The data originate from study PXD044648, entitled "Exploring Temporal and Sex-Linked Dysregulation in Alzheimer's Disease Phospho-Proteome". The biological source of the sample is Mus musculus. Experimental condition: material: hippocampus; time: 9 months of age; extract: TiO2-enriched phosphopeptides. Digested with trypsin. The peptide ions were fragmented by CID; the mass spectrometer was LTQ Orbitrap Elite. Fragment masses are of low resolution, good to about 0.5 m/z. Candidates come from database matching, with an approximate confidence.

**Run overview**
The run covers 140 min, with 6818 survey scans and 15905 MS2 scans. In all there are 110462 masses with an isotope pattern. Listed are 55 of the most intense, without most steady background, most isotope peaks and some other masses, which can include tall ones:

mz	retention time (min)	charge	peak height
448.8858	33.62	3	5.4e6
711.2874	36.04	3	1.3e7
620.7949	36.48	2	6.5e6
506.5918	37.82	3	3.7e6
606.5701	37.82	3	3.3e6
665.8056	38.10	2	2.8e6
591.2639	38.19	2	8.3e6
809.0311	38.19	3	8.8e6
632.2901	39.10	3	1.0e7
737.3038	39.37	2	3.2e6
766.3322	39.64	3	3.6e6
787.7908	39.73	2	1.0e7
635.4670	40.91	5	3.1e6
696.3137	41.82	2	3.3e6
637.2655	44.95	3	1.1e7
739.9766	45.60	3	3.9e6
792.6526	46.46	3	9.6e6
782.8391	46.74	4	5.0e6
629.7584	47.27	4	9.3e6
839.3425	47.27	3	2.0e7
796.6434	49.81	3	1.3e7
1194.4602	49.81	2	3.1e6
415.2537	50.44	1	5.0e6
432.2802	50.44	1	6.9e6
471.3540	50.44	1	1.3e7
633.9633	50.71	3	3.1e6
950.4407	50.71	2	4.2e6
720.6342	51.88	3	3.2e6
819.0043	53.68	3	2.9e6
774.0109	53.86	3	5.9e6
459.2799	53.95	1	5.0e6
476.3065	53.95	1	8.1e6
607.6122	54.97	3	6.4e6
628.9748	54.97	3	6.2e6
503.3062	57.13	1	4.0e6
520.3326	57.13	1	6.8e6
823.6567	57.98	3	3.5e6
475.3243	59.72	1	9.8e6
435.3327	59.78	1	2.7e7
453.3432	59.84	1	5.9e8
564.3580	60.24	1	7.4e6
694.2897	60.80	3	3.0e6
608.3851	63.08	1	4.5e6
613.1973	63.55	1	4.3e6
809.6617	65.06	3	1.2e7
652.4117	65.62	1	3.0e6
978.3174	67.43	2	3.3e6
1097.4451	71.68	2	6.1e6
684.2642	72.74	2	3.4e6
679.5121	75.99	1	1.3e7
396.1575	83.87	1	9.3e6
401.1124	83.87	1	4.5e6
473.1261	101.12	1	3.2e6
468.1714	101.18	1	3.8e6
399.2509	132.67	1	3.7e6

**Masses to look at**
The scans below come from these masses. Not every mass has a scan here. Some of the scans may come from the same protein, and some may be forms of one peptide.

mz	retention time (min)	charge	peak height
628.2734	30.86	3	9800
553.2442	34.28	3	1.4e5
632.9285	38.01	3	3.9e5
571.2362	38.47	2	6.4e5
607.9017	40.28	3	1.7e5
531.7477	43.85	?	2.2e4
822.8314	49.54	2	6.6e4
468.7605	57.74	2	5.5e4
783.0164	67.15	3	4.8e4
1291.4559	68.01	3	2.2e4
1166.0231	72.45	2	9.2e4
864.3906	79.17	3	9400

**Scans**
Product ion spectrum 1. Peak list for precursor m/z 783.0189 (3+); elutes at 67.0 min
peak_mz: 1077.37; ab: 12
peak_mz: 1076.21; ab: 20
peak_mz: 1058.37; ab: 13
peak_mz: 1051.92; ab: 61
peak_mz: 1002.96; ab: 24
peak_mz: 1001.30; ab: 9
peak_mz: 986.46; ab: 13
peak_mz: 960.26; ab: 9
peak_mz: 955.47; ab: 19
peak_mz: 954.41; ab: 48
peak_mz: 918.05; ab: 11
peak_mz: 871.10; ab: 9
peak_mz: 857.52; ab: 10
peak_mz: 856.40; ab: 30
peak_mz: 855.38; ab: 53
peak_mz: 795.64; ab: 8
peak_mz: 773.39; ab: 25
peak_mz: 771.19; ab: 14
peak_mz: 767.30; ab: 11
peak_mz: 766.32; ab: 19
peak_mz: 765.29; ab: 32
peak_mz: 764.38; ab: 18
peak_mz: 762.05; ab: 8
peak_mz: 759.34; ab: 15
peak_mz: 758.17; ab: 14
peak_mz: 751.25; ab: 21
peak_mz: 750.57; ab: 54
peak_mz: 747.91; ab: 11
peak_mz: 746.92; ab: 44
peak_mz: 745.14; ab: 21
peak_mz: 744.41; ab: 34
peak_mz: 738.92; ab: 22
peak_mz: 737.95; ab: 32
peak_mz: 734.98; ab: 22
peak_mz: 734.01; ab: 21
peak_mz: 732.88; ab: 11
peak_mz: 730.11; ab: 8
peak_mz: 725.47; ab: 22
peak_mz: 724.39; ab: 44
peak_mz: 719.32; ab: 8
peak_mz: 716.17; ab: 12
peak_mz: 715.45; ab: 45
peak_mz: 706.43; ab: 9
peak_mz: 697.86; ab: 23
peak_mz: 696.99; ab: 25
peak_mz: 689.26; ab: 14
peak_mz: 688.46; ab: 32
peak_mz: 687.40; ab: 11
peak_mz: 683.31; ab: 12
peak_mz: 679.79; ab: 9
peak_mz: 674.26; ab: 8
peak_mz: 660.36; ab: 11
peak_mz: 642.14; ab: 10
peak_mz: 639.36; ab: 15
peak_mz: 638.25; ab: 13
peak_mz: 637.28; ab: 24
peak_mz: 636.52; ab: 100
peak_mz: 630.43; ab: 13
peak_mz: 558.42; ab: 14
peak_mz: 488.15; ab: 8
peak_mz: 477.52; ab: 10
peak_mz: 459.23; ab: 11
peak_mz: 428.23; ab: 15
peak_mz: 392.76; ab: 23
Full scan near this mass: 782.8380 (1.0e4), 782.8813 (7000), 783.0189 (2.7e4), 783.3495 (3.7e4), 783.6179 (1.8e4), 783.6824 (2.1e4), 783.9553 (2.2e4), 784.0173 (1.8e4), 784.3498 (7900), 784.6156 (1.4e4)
Labelled peaks: 459.23 = y4, 488.15 = b5-H3PO4, 558.42 = y5, 636.52 = y12++, 660.36 = b7-H3PO4, 687.40 = y6, 688.46 = b13-H2O++, 715.45 = y14++, 730.11 = a7, 737.95 = b14-H2O++, 746.92 = b14++, 750.57 = parent-H3PO4+++, 758.17 = b7, 795.64 = y15++, 855.38 = y8, 856.40 = y8 isotope, 954.41 = y9, 955.47 = y9 isotope, 1051.92 = b21-H3PO4++, 1058.37 = b10-H2O, 1076.21 = b10, 1077.37 = b10 isotope
Peptide call: GDVM[+15.9949]S[+79.9663]TAC[+57.0215]GTPGYVAPEVLAQK
Estimated confidence: moderate
Alternatives: GDVM[+15.9949]ST[+79.9663]AC[+57.0215]GTPGYVAPEVLAQK [very low]
The doubt is over which residue is modified.

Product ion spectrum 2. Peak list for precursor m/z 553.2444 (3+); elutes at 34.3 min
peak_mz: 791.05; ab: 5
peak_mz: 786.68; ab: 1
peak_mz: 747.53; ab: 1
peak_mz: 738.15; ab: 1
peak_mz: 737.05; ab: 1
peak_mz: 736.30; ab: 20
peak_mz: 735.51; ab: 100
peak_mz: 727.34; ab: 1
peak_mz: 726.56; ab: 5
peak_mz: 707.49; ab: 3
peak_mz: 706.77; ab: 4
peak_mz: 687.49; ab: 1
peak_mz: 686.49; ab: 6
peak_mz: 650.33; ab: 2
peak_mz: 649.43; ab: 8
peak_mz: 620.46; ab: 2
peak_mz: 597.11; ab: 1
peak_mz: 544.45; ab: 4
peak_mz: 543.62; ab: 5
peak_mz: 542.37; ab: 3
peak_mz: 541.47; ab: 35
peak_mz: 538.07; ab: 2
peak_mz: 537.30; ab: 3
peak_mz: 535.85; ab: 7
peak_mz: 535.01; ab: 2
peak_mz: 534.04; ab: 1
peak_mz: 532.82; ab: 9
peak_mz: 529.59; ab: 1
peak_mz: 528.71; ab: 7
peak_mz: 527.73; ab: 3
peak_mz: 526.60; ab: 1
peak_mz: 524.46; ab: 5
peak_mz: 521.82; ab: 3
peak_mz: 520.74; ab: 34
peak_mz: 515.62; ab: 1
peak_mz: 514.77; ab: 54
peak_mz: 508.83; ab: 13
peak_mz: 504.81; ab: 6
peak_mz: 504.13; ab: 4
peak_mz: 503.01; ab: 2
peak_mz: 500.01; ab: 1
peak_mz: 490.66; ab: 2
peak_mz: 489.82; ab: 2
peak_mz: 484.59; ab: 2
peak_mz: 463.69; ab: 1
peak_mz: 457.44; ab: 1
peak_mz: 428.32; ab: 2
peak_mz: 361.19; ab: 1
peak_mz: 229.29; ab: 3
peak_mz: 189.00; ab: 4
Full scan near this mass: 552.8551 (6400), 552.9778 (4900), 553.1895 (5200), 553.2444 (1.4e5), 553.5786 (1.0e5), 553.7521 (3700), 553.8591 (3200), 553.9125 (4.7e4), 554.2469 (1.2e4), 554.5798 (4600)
Labelled peaks: 189.00 = b2, 229.29 = y4++, 508.83 = b11-H2O++, 520.74 = parent-H3PO4+++, 532.82 = y10-H2O++, 541.47 = y10++, 649.43 = y12++, 686.49 = y14-H3PO4++, 706.77 = y13++, 707.49 = b15-H3PO4++, 735.51 = y14++
Peptide call: STGDSQNLGSSS[+79.9663]PGRK
Estimated confidence: low
Alternatives: STGDSQNLGS[+79.9663]SSPGRK [very low]; STGDSQNLGSS[+79.9663]SPGRK [very low]
The doubt is over which residue is modified.

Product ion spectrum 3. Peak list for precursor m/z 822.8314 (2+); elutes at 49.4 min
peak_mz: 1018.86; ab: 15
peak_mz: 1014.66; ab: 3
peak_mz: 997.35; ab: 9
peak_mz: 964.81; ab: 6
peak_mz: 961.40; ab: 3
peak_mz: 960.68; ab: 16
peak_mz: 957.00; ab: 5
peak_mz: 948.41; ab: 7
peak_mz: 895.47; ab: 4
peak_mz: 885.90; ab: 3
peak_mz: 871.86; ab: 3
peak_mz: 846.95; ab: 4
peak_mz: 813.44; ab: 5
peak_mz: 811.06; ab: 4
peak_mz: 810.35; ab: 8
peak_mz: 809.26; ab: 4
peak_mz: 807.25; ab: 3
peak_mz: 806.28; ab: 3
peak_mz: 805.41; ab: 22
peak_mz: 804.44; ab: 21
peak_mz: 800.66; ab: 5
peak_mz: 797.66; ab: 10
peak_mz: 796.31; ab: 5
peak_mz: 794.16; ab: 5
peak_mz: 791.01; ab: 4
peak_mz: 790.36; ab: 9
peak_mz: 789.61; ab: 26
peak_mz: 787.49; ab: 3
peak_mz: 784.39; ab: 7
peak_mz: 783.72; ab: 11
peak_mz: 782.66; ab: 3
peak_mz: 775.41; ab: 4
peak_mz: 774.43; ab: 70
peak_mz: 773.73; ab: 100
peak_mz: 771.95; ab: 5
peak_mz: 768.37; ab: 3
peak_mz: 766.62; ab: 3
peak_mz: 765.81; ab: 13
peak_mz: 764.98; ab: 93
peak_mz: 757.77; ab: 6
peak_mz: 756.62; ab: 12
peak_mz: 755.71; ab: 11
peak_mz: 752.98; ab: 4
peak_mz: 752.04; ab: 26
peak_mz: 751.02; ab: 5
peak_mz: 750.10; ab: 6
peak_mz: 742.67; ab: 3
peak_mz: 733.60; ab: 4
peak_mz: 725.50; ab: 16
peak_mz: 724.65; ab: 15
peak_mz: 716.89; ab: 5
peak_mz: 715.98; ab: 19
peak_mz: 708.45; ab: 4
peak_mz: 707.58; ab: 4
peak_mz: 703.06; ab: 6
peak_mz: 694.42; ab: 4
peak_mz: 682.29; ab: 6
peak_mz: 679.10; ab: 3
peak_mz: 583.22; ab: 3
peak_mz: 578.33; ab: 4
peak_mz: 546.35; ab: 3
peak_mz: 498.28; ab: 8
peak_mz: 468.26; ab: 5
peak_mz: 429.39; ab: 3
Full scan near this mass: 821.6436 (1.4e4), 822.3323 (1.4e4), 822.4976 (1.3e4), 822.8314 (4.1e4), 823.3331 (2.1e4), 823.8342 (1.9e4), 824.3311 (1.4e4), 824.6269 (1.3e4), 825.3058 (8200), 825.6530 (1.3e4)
Labelled peaks: 468.26 = y4, 498.28 = b4, 583.22 = y5, 682.29 = b6-H3PO4, 773.73 = parent-H3PO4++, 895.47 = b7, 948.41 = y8-H2O
Peptide call: DRLIT[+79.9663]TDS[+79.9663]DGTYK
Estimated confidence: low
Alternatives: DRLITT[+79.9663]DS[+79.9663]DGTYK [low]
The doubt is over which residue is modified.

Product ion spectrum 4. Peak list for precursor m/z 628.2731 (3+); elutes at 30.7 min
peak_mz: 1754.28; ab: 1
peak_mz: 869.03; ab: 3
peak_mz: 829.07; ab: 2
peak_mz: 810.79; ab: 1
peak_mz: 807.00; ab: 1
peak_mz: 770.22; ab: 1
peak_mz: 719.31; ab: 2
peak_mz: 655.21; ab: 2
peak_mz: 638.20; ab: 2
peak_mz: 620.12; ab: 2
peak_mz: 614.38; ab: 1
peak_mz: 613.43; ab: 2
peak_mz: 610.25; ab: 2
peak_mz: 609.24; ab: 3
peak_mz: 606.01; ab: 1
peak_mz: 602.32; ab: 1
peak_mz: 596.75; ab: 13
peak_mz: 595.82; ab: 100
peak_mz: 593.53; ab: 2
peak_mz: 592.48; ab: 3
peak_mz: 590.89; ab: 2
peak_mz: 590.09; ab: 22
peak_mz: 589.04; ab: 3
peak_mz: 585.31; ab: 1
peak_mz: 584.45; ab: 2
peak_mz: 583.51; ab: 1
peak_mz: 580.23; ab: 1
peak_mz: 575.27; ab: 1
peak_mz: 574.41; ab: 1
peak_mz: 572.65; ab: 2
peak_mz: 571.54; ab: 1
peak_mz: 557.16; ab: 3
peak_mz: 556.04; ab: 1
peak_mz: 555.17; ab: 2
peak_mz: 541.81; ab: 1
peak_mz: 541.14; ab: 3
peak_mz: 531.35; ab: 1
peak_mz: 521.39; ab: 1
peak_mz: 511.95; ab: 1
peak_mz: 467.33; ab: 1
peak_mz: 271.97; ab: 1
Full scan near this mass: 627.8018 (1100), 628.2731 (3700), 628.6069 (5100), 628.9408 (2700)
Labelled peaks: 557.16 = y6-H2O, 590.09 = y15+++ or b9++, 595.82 = parent-H3PO4+++, 869.03 = b15++
Peptide call: DRQEQQRAS[+79.9663]EEGGGQK
Estimated confidence: high

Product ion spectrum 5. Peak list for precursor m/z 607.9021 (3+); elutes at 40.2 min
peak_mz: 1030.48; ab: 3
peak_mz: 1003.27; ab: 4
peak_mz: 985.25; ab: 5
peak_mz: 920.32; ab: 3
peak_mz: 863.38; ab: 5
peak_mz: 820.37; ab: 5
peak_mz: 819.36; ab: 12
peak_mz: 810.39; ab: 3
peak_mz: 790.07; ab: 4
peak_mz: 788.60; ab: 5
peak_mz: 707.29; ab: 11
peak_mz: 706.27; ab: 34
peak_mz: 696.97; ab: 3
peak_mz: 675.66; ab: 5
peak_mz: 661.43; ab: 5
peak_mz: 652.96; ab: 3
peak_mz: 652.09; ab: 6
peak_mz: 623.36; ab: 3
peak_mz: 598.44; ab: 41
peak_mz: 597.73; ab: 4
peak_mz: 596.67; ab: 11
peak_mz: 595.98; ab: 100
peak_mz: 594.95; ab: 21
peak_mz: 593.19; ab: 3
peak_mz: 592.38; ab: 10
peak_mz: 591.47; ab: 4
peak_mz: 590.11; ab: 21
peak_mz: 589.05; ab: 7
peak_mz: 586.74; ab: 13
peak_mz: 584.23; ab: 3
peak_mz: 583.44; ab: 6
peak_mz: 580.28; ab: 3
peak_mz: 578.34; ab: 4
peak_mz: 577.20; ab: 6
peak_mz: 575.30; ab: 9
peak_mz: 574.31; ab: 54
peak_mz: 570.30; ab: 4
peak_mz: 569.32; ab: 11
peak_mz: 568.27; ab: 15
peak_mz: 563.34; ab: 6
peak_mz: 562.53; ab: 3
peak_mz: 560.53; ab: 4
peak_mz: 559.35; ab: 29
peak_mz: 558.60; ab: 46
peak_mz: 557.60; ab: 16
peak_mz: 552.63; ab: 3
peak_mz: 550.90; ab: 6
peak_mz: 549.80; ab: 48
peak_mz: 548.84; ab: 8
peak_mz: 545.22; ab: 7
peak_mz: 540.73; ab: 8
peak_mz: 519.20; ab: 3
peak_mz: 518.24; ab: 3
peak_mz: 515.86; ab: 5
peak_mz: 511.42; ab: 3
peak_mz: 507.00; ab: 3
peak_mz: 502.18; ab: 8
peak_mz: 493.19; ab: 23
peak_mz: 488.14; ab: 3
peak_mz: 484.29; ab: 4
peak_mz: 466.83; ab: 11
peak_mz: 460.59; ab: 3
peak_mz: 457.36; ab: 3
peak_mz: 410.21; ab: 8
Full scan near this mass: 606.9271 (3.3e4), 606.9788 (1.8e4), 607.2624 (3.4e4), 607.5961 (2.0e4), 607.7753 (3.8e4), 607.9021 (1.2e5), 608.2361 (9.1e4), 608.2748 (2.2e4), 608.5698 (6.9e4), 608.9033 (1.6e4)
Labelled peaks: 410.21 = y7++, 488.14 = b5-H3PO4, 493.19 = b9-H2O++, 502.18 = b9++, 511.42 = y9++, 549.80 = b10-H2O++, 558.60 = b10++, 568.27 = y10++ or b5-H2O, 574.31 = b11-H3PO4++, 577.20 = y5, 706.27 = y6, 707.29 = y6 isotope, 819.36 = y7, 820.37 = y7 isotope, 920.32 = y8, 1003.27 = b9
Peptide call: ESS[+79.9663]DSTNTTIEDEDAK
Estimated confidence: very low
Alternatives: ESSDS[+79.9663]TNTTIEDEDAK [very low]; ES[+79.9663]SDSTNTTIEDEDAK [very low]
The doubt is over which residue is modified.

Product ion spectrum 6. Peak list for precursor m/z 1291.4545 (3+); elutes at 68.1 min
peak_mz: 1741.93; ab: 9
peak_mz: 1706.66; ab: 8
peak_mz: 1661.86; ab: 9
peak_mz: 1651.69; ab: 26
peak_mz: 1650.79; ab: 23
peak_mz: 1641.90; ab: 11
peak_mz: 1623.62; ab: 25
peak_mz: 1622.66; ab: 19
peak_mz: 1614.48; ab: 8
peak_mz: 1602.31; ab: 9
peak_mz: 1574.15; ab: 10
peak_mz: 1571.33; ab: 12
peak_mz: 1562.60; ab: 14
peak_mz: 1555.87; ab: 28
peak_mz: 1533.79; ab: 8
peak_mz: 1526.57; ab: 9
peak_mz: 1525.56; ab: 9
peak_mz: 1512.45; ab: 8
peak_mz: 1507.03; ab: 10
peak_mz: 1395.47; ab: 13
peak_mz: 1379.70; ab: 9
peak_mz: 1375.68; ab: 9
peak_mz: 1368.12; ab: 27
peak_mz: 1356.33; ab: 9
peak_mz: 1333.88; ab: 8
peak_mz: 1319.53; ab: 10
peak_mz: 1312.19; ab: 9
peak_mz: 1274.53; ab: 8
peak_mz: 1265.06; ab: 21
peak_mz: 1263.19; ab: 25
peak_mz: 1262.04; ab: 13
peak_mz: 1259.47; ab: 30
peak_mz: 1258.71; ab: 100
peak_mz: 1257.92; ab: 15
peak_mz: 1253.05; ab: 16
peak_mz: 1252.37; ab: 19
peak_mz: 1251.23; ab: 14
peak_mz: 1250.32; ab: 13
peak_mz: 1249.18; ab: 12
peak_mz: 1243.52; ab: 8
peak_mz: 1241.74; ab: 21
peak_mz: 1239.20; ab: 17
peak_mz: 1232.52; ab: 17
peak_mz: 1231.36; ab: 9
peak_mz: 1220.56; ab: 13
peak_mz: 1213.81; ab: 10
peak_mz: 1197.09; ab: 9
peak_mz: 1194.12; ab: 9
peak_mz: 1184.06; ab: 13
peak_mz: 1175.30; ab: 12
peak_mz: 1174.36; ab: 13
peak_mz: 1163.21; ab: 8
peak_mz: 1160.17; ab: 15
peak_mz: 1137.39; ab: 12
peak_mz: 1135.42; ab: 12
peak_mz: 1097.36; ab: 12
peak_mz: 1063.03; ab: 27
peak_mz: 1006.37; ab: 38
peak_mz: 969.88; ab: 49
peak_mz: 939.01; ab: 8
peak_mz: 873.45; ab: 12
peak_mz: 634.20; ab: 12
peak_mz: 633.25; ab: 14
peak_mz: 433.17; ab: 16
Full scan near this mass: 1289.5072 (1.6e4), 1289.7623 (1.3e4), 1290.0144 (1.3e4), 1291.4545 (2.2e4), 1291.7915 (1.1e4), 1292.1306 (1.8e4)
Labelled peaks: 433.17 = y3, 633.25 = y5, 969.88 = y16++, 1006.37 = y8, 1135.42 = y9, 1137.39 = b10, 1174.36 = y20++, 1239.20 = y21++, 1250.32 = y10, 1258.71 = parent-H3PO4+++, 1368.12 = y23++, 1395.47 = b12, 1507.03 = b27-H3PO4++, 1525.56 = y26++, 1571.33 = b28-H3PO4++, 1574.15 = y27++, 1622.66 = y28++, 1623.62 = y13
Peptide call: YFEMGPPDAEEEEGS[+79.9663]GQGEEDEEDEDEEAEEER via the M+1 peak
Estimated confidence: low
Alternatives: YFEMGPPDAEEEEGS[+79.9663]GQ[+0.9840]GEEDEEDEDEEAEEER [low]
Either deamidation, or the instrument picked a heavier isotope.

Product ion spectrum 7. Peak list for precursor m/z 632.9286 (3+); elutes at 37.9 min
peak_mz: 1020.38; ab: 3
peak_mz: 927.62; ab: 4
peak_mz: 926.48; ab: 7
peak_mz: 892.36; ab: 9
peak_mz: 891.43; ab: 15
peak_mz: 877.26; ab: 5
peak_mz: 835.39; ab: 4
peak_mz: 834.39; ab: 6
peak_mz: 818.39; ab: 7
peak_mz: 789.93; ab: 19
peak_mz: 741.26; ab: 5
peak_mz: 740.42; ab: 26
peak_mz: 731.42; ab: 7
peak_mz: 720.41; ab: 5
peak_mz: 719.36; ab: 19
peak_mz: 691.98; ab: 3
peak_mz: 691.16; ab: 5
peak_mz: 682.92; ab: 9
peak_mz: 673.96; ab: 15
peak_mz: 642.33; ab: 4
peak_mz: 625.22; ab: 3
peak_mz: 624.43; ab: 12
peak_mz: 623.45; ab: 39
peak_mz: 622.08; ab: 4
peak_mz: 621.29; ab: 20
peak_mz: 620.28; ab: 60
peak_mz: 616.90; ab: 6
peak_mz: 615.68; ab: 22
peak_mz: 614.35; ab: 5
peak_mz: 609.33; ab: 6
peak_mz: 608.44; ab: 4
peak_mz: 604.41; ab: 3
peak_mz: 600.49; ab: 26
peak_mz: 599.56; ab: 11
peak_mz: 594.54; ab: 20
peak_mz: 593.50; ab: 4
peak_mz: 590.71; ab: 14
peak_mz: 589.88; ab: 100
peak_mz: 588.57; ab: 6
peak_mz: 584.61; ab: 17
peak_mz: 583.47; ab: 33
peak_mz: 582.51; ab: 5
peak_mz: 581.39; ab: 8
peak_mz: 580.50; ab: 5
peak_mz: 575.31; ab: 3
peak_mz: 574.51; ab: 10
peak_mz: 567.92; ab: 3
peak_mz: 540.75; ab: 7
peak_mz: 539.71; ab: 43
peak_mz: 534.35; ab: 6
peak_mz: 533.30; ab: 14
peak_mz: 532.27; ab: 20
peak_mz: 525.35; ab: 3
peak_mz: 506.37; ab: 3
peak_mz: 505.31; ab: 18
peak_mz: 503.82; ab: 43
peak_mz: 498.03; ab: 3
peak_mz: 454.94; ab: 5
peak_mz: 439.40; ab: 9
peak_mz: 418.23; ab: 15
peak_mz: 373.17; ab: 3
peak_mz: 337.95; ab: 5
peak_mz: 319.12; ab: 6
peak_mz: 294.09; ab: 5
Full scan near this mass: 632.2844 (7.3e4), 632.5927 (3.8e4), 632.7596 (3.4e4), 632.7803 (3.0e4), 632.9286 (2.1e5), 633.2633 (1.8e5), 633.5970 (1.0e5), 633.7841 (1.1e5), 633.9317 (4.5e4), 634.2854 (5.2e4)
Labelled peaks: 294.09 = b2, 319.12 = y3, 418.23 = y4, 439.40 = b7++, 503.82 = b8++, 532.27 = b9++, 533.30 = y5, 534.35 = y5 isotope, 589.88 = b10++, 600.49 = parent-H3PO4+++, 620.28 = y6, 621.29 = y6 isotope, 673.96 = b12-H2O++, 682.92 = b12++, 719.36 = y7, 720.41 = y7 isotope, 740.42 = b13++, 789.93 = b14++, 818.39 = b15++, 834.39 = y8, 877.26 = b7, 891.43 = y9, 892.36 = y9 isotope, 1020.38 = y10
Peptide call: RHS[+79.9663]TEGEEGDVSDVGSR
Estimated confidence: moderate
Alternatives: RHST[+79.9663]EGEEGDVSDVGSR [very low]
The doubt is over which residue is modified.

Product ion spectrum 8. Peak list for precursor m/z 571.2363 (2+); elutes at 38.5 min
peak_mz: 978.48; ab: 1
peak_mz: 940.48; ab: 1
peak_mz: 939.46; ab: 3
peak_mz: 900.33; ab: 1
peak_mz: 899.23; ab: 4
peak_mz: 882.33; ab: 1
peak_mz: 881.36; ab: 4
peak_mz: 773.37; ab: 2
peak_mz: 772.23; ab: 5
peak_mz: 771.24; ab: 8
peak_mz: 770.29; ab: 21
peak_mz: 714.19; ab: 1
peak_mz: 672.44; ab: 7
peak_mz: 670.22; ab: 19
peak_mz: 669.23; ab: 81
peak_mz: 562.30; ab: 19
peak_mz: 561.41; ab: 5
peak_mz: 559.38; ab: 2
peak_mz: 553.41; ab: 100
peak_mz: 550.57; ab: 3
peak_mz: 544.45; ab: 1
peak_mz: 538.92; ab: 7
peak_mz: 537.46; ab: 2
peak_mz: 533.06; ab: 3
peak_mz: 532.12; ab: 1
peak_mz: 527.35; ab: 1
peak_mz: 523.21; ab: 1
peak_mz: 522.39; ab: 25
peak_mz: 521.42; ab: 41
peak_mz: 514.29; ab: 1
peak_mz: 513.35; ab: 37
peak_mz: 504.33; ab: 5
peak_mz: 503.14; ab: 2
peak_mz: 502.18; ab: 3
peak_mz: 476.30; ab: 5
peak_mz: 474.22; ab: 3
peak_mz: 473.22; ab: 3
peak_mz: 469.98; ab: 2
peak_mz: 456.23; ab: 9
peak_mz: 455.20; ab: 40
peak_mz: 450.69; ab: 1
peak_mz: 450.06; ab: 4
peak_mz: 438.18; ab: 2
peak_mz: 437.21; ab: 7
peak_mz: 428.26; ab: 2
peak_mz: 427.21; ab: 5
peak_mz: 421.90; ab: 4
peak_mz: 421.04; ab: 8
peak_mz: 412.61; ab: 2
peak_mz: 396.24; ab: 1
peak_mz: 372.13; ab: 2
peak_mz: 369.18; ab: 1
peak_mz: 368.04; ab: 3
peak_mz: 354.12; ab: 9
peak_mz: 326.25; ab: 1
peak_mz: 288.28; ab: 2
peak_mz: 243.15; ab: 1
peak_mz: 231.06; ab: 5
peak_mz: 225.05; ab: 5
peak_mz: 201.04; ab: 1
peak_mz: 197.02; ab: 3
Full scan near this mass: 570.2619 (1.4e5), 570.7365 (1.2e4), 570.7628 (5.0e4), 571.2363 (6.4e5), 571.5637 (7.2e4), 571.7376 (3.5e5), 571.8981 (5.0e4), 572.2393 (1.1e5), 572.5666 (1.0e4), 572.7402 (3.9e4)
Labelled peaks: 225.05 = b2-H2O, 354.12 = b3-H2O, 455.20 = b4-H2O, 456.23 = b4-H2O isotope, 473.22 = b4, 474.22 = y4-H3PO4, 562.30 = parent-H2O++, 669.23 = y5, 670.22 = y5 isotope, 672.44 = y6-H3PO4, 770.29 = y6, 771.24 = y6 isotope, 881.36 = y7-H2O, 899.23 = y7, 900.33 = y7 isotope
Peptide call: ELETPS[+79.9663]EEK
Estimated confidence: very high

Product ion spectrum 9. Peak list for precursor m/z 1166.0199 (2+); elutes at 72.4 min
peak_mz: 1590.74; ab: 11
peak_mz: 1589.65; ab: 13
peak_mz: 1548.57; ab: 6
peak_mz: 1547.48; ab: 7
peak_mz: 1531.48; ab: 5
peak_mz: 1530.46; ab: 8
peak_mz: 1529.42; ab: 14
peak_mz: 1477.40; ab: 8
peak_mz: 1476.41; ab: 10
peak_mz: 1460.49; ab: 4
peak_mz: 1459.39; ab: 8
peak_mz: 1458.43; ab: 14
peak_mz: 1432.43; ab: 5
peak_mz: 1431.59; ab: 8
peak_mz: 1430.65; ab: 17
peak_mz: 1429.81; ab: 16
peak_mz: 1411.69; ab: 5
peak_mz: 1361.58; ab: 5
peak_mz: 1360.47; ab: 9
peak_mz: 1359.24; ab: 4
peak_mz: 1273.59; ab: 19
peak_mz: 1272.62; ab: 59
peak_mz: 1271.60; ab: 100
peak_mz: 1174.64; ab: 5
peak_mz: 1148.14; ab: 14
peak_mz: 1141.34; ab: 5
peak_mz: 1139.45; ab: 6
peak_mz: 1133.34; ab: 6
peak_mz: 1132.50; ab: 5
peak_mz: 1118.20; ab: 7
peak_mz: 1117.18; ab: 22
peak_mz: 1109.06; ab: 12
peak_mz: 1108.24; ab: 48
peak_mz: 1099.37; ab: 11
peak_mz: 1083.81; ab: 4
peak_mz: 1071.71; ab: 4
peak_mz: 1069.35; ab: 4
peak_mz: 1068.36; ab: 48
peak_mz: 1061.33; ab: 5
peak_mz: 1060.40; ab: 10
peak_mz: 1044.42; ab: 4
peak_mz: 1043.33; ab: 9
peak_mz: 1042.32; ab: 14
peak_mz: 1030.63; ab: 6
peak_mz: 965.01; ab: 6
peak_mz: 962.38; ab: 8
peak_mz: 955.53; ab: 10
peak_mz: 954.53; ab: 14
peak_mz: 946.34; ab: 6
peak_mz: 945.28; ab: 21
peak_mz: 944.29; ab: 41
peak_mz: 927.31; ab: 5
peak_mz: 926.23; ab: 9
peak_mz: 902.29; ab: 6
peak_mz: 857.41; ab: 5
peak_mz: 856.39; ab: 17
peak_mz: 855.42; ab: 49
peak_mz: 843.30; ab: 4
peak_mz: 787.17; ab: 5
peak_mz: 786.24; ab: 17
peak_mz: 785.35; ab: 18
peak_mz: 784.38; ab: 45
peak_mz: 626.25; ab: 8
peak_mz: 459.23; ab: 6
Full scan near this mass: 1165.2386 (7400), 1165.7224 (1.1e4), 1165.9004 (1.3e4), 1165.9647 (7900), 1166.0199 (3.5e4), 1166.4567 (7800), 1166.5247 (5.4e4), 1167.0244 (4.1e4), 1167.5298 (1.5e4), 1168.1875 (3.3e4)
Labelled peaks: 459.23 = y4, 784.38 = y7, 785.35 = y7 isotope, 855.42 = y8, 856.39 = y8 isotope, 902.29 = b8, 954.53 = y9, 955.53 = y9 isotope, 962.38 = b10-H3PO4, 965.01 = y18++, 1030.63 = y19++, 1042.32 = b10-H2O, 1043.33 = b10-H2O isotope, 1060.40 = b10, 1061.33 = b10 isotope, 1117.18 = parent-H3PO4++, 1139.45 = b11-H2O, 1174.64 = y11, 1271.60 = y12, 1272.62 = y12 isotope, 1411.69 = y14-H2O, 1429.81 = y14, 1430.65 = y14 isotope, 1458.43 = b14-H2O, 1459.39 = b14-H2O isotope, 1476.41 = b14, 1477.40 = b14 isotope, 1529.42 = b15-H2O, 1530.46 = b15-H2O isotope, 1547.48 = b15, 1548.57 = b15 isotope, 1589.65 = y15, 1590.74 = y15 isotope
Peptide call: GDVMS[+79.9663]TAC[+57.0215]GTPGYVAPEVLAQK
Estimated confidence: moderate
Alternatives: GDVMST[+79.9663]AC[+57.0215]GTPGYVAPEVLAQK [very low]
The doubt is over which residue is modified.

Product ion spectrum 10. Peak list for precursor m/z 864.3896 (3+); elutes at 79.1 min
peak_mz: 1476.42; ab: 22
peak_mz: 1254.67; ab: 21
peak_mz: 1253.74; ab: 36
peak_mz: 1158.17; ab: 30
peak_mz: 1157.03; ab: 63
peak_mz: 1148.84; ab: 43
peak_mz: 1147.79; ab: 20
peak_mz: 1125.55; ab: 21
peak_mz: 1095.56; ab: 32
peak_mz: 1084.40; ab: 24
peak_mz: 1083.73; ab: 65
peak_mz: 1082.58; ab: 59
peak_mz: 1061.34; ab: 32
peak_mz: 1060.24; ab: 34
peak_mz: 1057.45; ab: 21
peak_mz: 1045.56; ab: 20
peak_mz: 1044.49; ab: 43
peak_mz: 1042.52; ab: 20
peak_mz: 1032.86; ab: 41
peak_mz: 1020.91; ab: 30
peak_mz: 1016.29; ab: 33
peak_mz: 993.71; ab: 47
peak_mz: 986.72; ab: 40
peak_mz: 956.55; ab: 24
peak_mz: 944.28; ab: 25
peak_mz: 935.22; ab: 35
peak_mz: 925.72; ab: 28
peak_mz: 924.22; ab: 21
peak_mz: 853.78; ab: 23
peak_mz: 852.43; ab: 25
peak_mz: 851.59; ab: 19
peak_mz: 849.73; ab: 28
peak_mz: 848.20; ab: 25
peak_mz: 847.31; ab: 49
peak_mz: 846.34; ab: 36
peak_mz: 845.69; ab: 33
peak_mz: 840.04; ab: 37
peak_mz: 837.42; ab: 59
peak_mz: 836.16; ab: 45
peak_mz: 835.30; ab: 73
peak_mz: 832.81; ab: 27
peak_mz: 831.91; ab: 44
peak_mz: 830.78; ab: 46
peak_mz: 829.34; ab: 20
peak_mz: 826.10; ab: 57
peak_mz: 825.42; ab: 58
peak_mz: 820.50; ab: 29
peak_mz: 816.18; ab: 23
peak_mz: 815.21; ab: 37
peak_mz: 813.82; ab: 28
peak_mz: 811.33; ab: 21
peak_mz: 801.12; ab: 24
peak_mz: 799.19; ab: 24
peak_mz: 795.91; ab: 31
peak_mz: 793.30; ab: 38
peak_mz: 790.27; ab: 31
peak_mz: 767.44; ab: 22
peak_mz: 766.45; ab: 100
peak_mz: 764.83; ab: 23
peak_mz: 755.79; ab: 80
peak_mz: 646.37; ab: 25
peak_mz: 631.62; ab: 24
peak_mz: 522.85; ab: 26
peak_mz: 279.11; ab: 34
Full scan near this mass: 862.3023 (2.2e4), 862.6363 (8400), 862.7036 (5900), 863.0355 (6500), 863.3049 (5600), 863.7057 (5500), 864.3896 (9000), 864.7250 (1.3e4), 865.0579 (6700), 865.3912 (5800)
Labelled peaks: 279.11 = y2, 522.85 = y9++, 766.45 = y14++, 813.82 = b16-H2O++, 845.69 = y16++, 925.72 = y17++, 944.28 = b19-H3PO4++, 993.71 = b19++, 1044.49 = y9, 1045.56 = y9 isotope, 1060.24 = b10, 1157.03 = b22++, 1476.42 = b14
Peptide call: GDVMS[+79.9663]TAC[+57.0215]GTPGYVAPEVLAQKPY
Estimated confidence: low
Alternatives: GDVMST[+79.9663]AC[+57.0215]GTPGYVAPEVLAQKPY [very low]
The doubt is over which residue is modified.

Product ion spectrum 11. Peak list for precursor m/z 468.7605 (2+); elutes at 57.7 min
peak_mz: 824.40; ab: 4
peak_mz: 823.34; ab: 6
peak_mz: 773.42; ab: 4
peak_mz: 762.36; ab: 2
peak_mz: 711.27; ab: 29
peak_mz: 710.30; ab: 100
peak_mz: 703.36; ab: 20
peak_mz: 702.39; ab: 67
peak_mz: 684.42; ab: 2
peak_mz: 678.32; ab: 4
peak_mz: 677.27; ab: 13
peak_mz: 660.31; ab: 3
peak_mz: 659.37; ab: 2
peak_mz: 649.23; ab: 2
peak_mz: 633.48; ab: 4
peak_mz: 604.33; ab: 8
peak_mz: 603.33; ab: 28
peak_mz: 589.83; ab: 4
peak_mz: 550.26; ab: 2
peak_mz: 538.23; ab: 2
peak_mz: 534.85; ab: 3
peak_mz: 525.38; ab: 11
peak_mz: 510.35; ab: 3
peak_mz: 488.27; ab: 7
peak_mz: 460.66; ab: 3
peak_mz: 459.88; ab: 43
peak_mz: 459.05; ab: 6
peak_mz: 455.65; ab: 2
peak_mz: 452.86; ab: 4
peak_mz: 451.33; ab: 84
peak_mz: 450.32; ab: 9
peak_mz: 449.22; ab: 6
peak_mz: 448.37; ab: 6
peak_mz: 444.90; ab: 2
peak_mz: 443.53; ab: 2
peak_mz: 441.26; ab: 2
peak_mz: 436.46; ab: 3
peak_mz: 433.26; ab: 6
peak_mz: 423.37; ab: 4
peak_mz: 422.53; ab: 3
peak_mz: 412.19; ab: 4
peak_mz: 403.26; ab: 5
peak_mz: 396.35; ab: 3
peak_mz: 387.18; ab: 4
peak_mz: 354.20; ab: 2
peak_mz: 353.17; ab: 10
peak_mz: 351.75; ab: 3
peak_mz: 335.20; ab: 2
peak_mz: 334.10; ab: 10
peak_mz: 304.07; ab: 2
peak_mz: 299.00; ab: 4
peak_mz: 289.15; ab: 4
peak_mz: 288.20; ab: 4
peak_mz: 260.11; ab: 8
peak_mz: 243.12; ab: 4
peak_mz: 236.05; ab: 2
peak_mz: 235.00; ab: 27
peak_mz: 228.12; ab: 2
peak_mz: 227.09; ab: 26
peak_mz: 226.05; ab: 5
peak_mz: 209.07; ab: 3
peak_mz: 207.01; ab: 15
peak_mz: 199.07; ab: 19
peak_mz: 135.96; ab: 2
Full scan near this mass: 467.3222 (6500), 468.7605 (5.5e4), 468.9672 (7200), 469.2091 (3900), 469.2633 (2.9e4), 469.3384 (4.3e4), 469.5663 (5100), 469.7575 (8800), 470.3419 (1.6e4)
Labelled peaks: 207.01 = a2, 235.00 = b2, 288.20 = y2, 334.10 = b3, 449.22 = b4, 459.88 = parent-H2O++, 488.27 = y4, 550.26 = b5, 603.33 = y5, 604.33 = y5 isotope, 649.23 = b6, 684.42 = y6-H2O, 702.39 = y6, 703.36 = y6 isotope, 762.36 = b7, 773.42 = y7
Peptide call: YAVDTVLR
Estimated confidence: very high

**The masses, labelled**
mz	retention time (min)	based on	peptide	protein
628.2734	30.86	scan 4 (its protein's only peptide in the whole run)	DRQEQQRAS[+79.9663]EEGGGQK	Golm1 (rests on one peptide)
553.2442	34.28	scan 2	STGDSQNLGSSS[+79.9663]PGRK (site uncertain)	Gas7
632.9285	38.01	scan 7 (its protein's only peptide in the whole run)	RHS[+79.9663]TEGEEGDVSDVGSR (site uncertain)	Fbxo41 (rests on one peptide)
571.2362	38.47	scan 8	ELETPS[+79.9663]EEK	Bcan
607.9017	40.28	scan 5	ESS[+79.9663]DSTNTTIEDEDAK (site uncertain)	Camk2b
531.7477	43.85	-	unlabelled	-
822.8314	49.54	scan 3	DRLIT[+79.9663]TDS[+79.9663]DGTYK (site uncertain)	Kiaa1549
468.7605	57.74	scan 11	YAVDTVLR	Bcan
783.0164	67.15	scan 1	GDVM[+15.9949]S[+79.9663]TAC[+57.0215]GTPGYVAPEVLAQK (site uncertain)	Camk1d
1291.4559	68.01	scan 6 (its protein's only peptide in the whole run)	YFEMGPPDAEEEEGS[+79.9663]GQGEEDEEDEDEEAEEER via the M+1 peak (uncertain)	Nisch (rests on one peptide)
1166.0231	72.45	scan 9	GDVMS[+79.9663]TAC[+57.0215]GTPGYVAPEVLAQK (site uncertain)	Camk1d
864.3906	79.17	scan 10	GDVMS[+79.9663]TAC[+57.0215]GTPGYVAPEVLAQKPY (only a guess)	Camk1d, if the peptide is right

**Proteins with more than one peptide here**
- Scans 8 and 11: 2 peptides of Brevican core protein (Bcan, Q61361). These scans cover residues 582-590 and 810-817 of its 883 residues.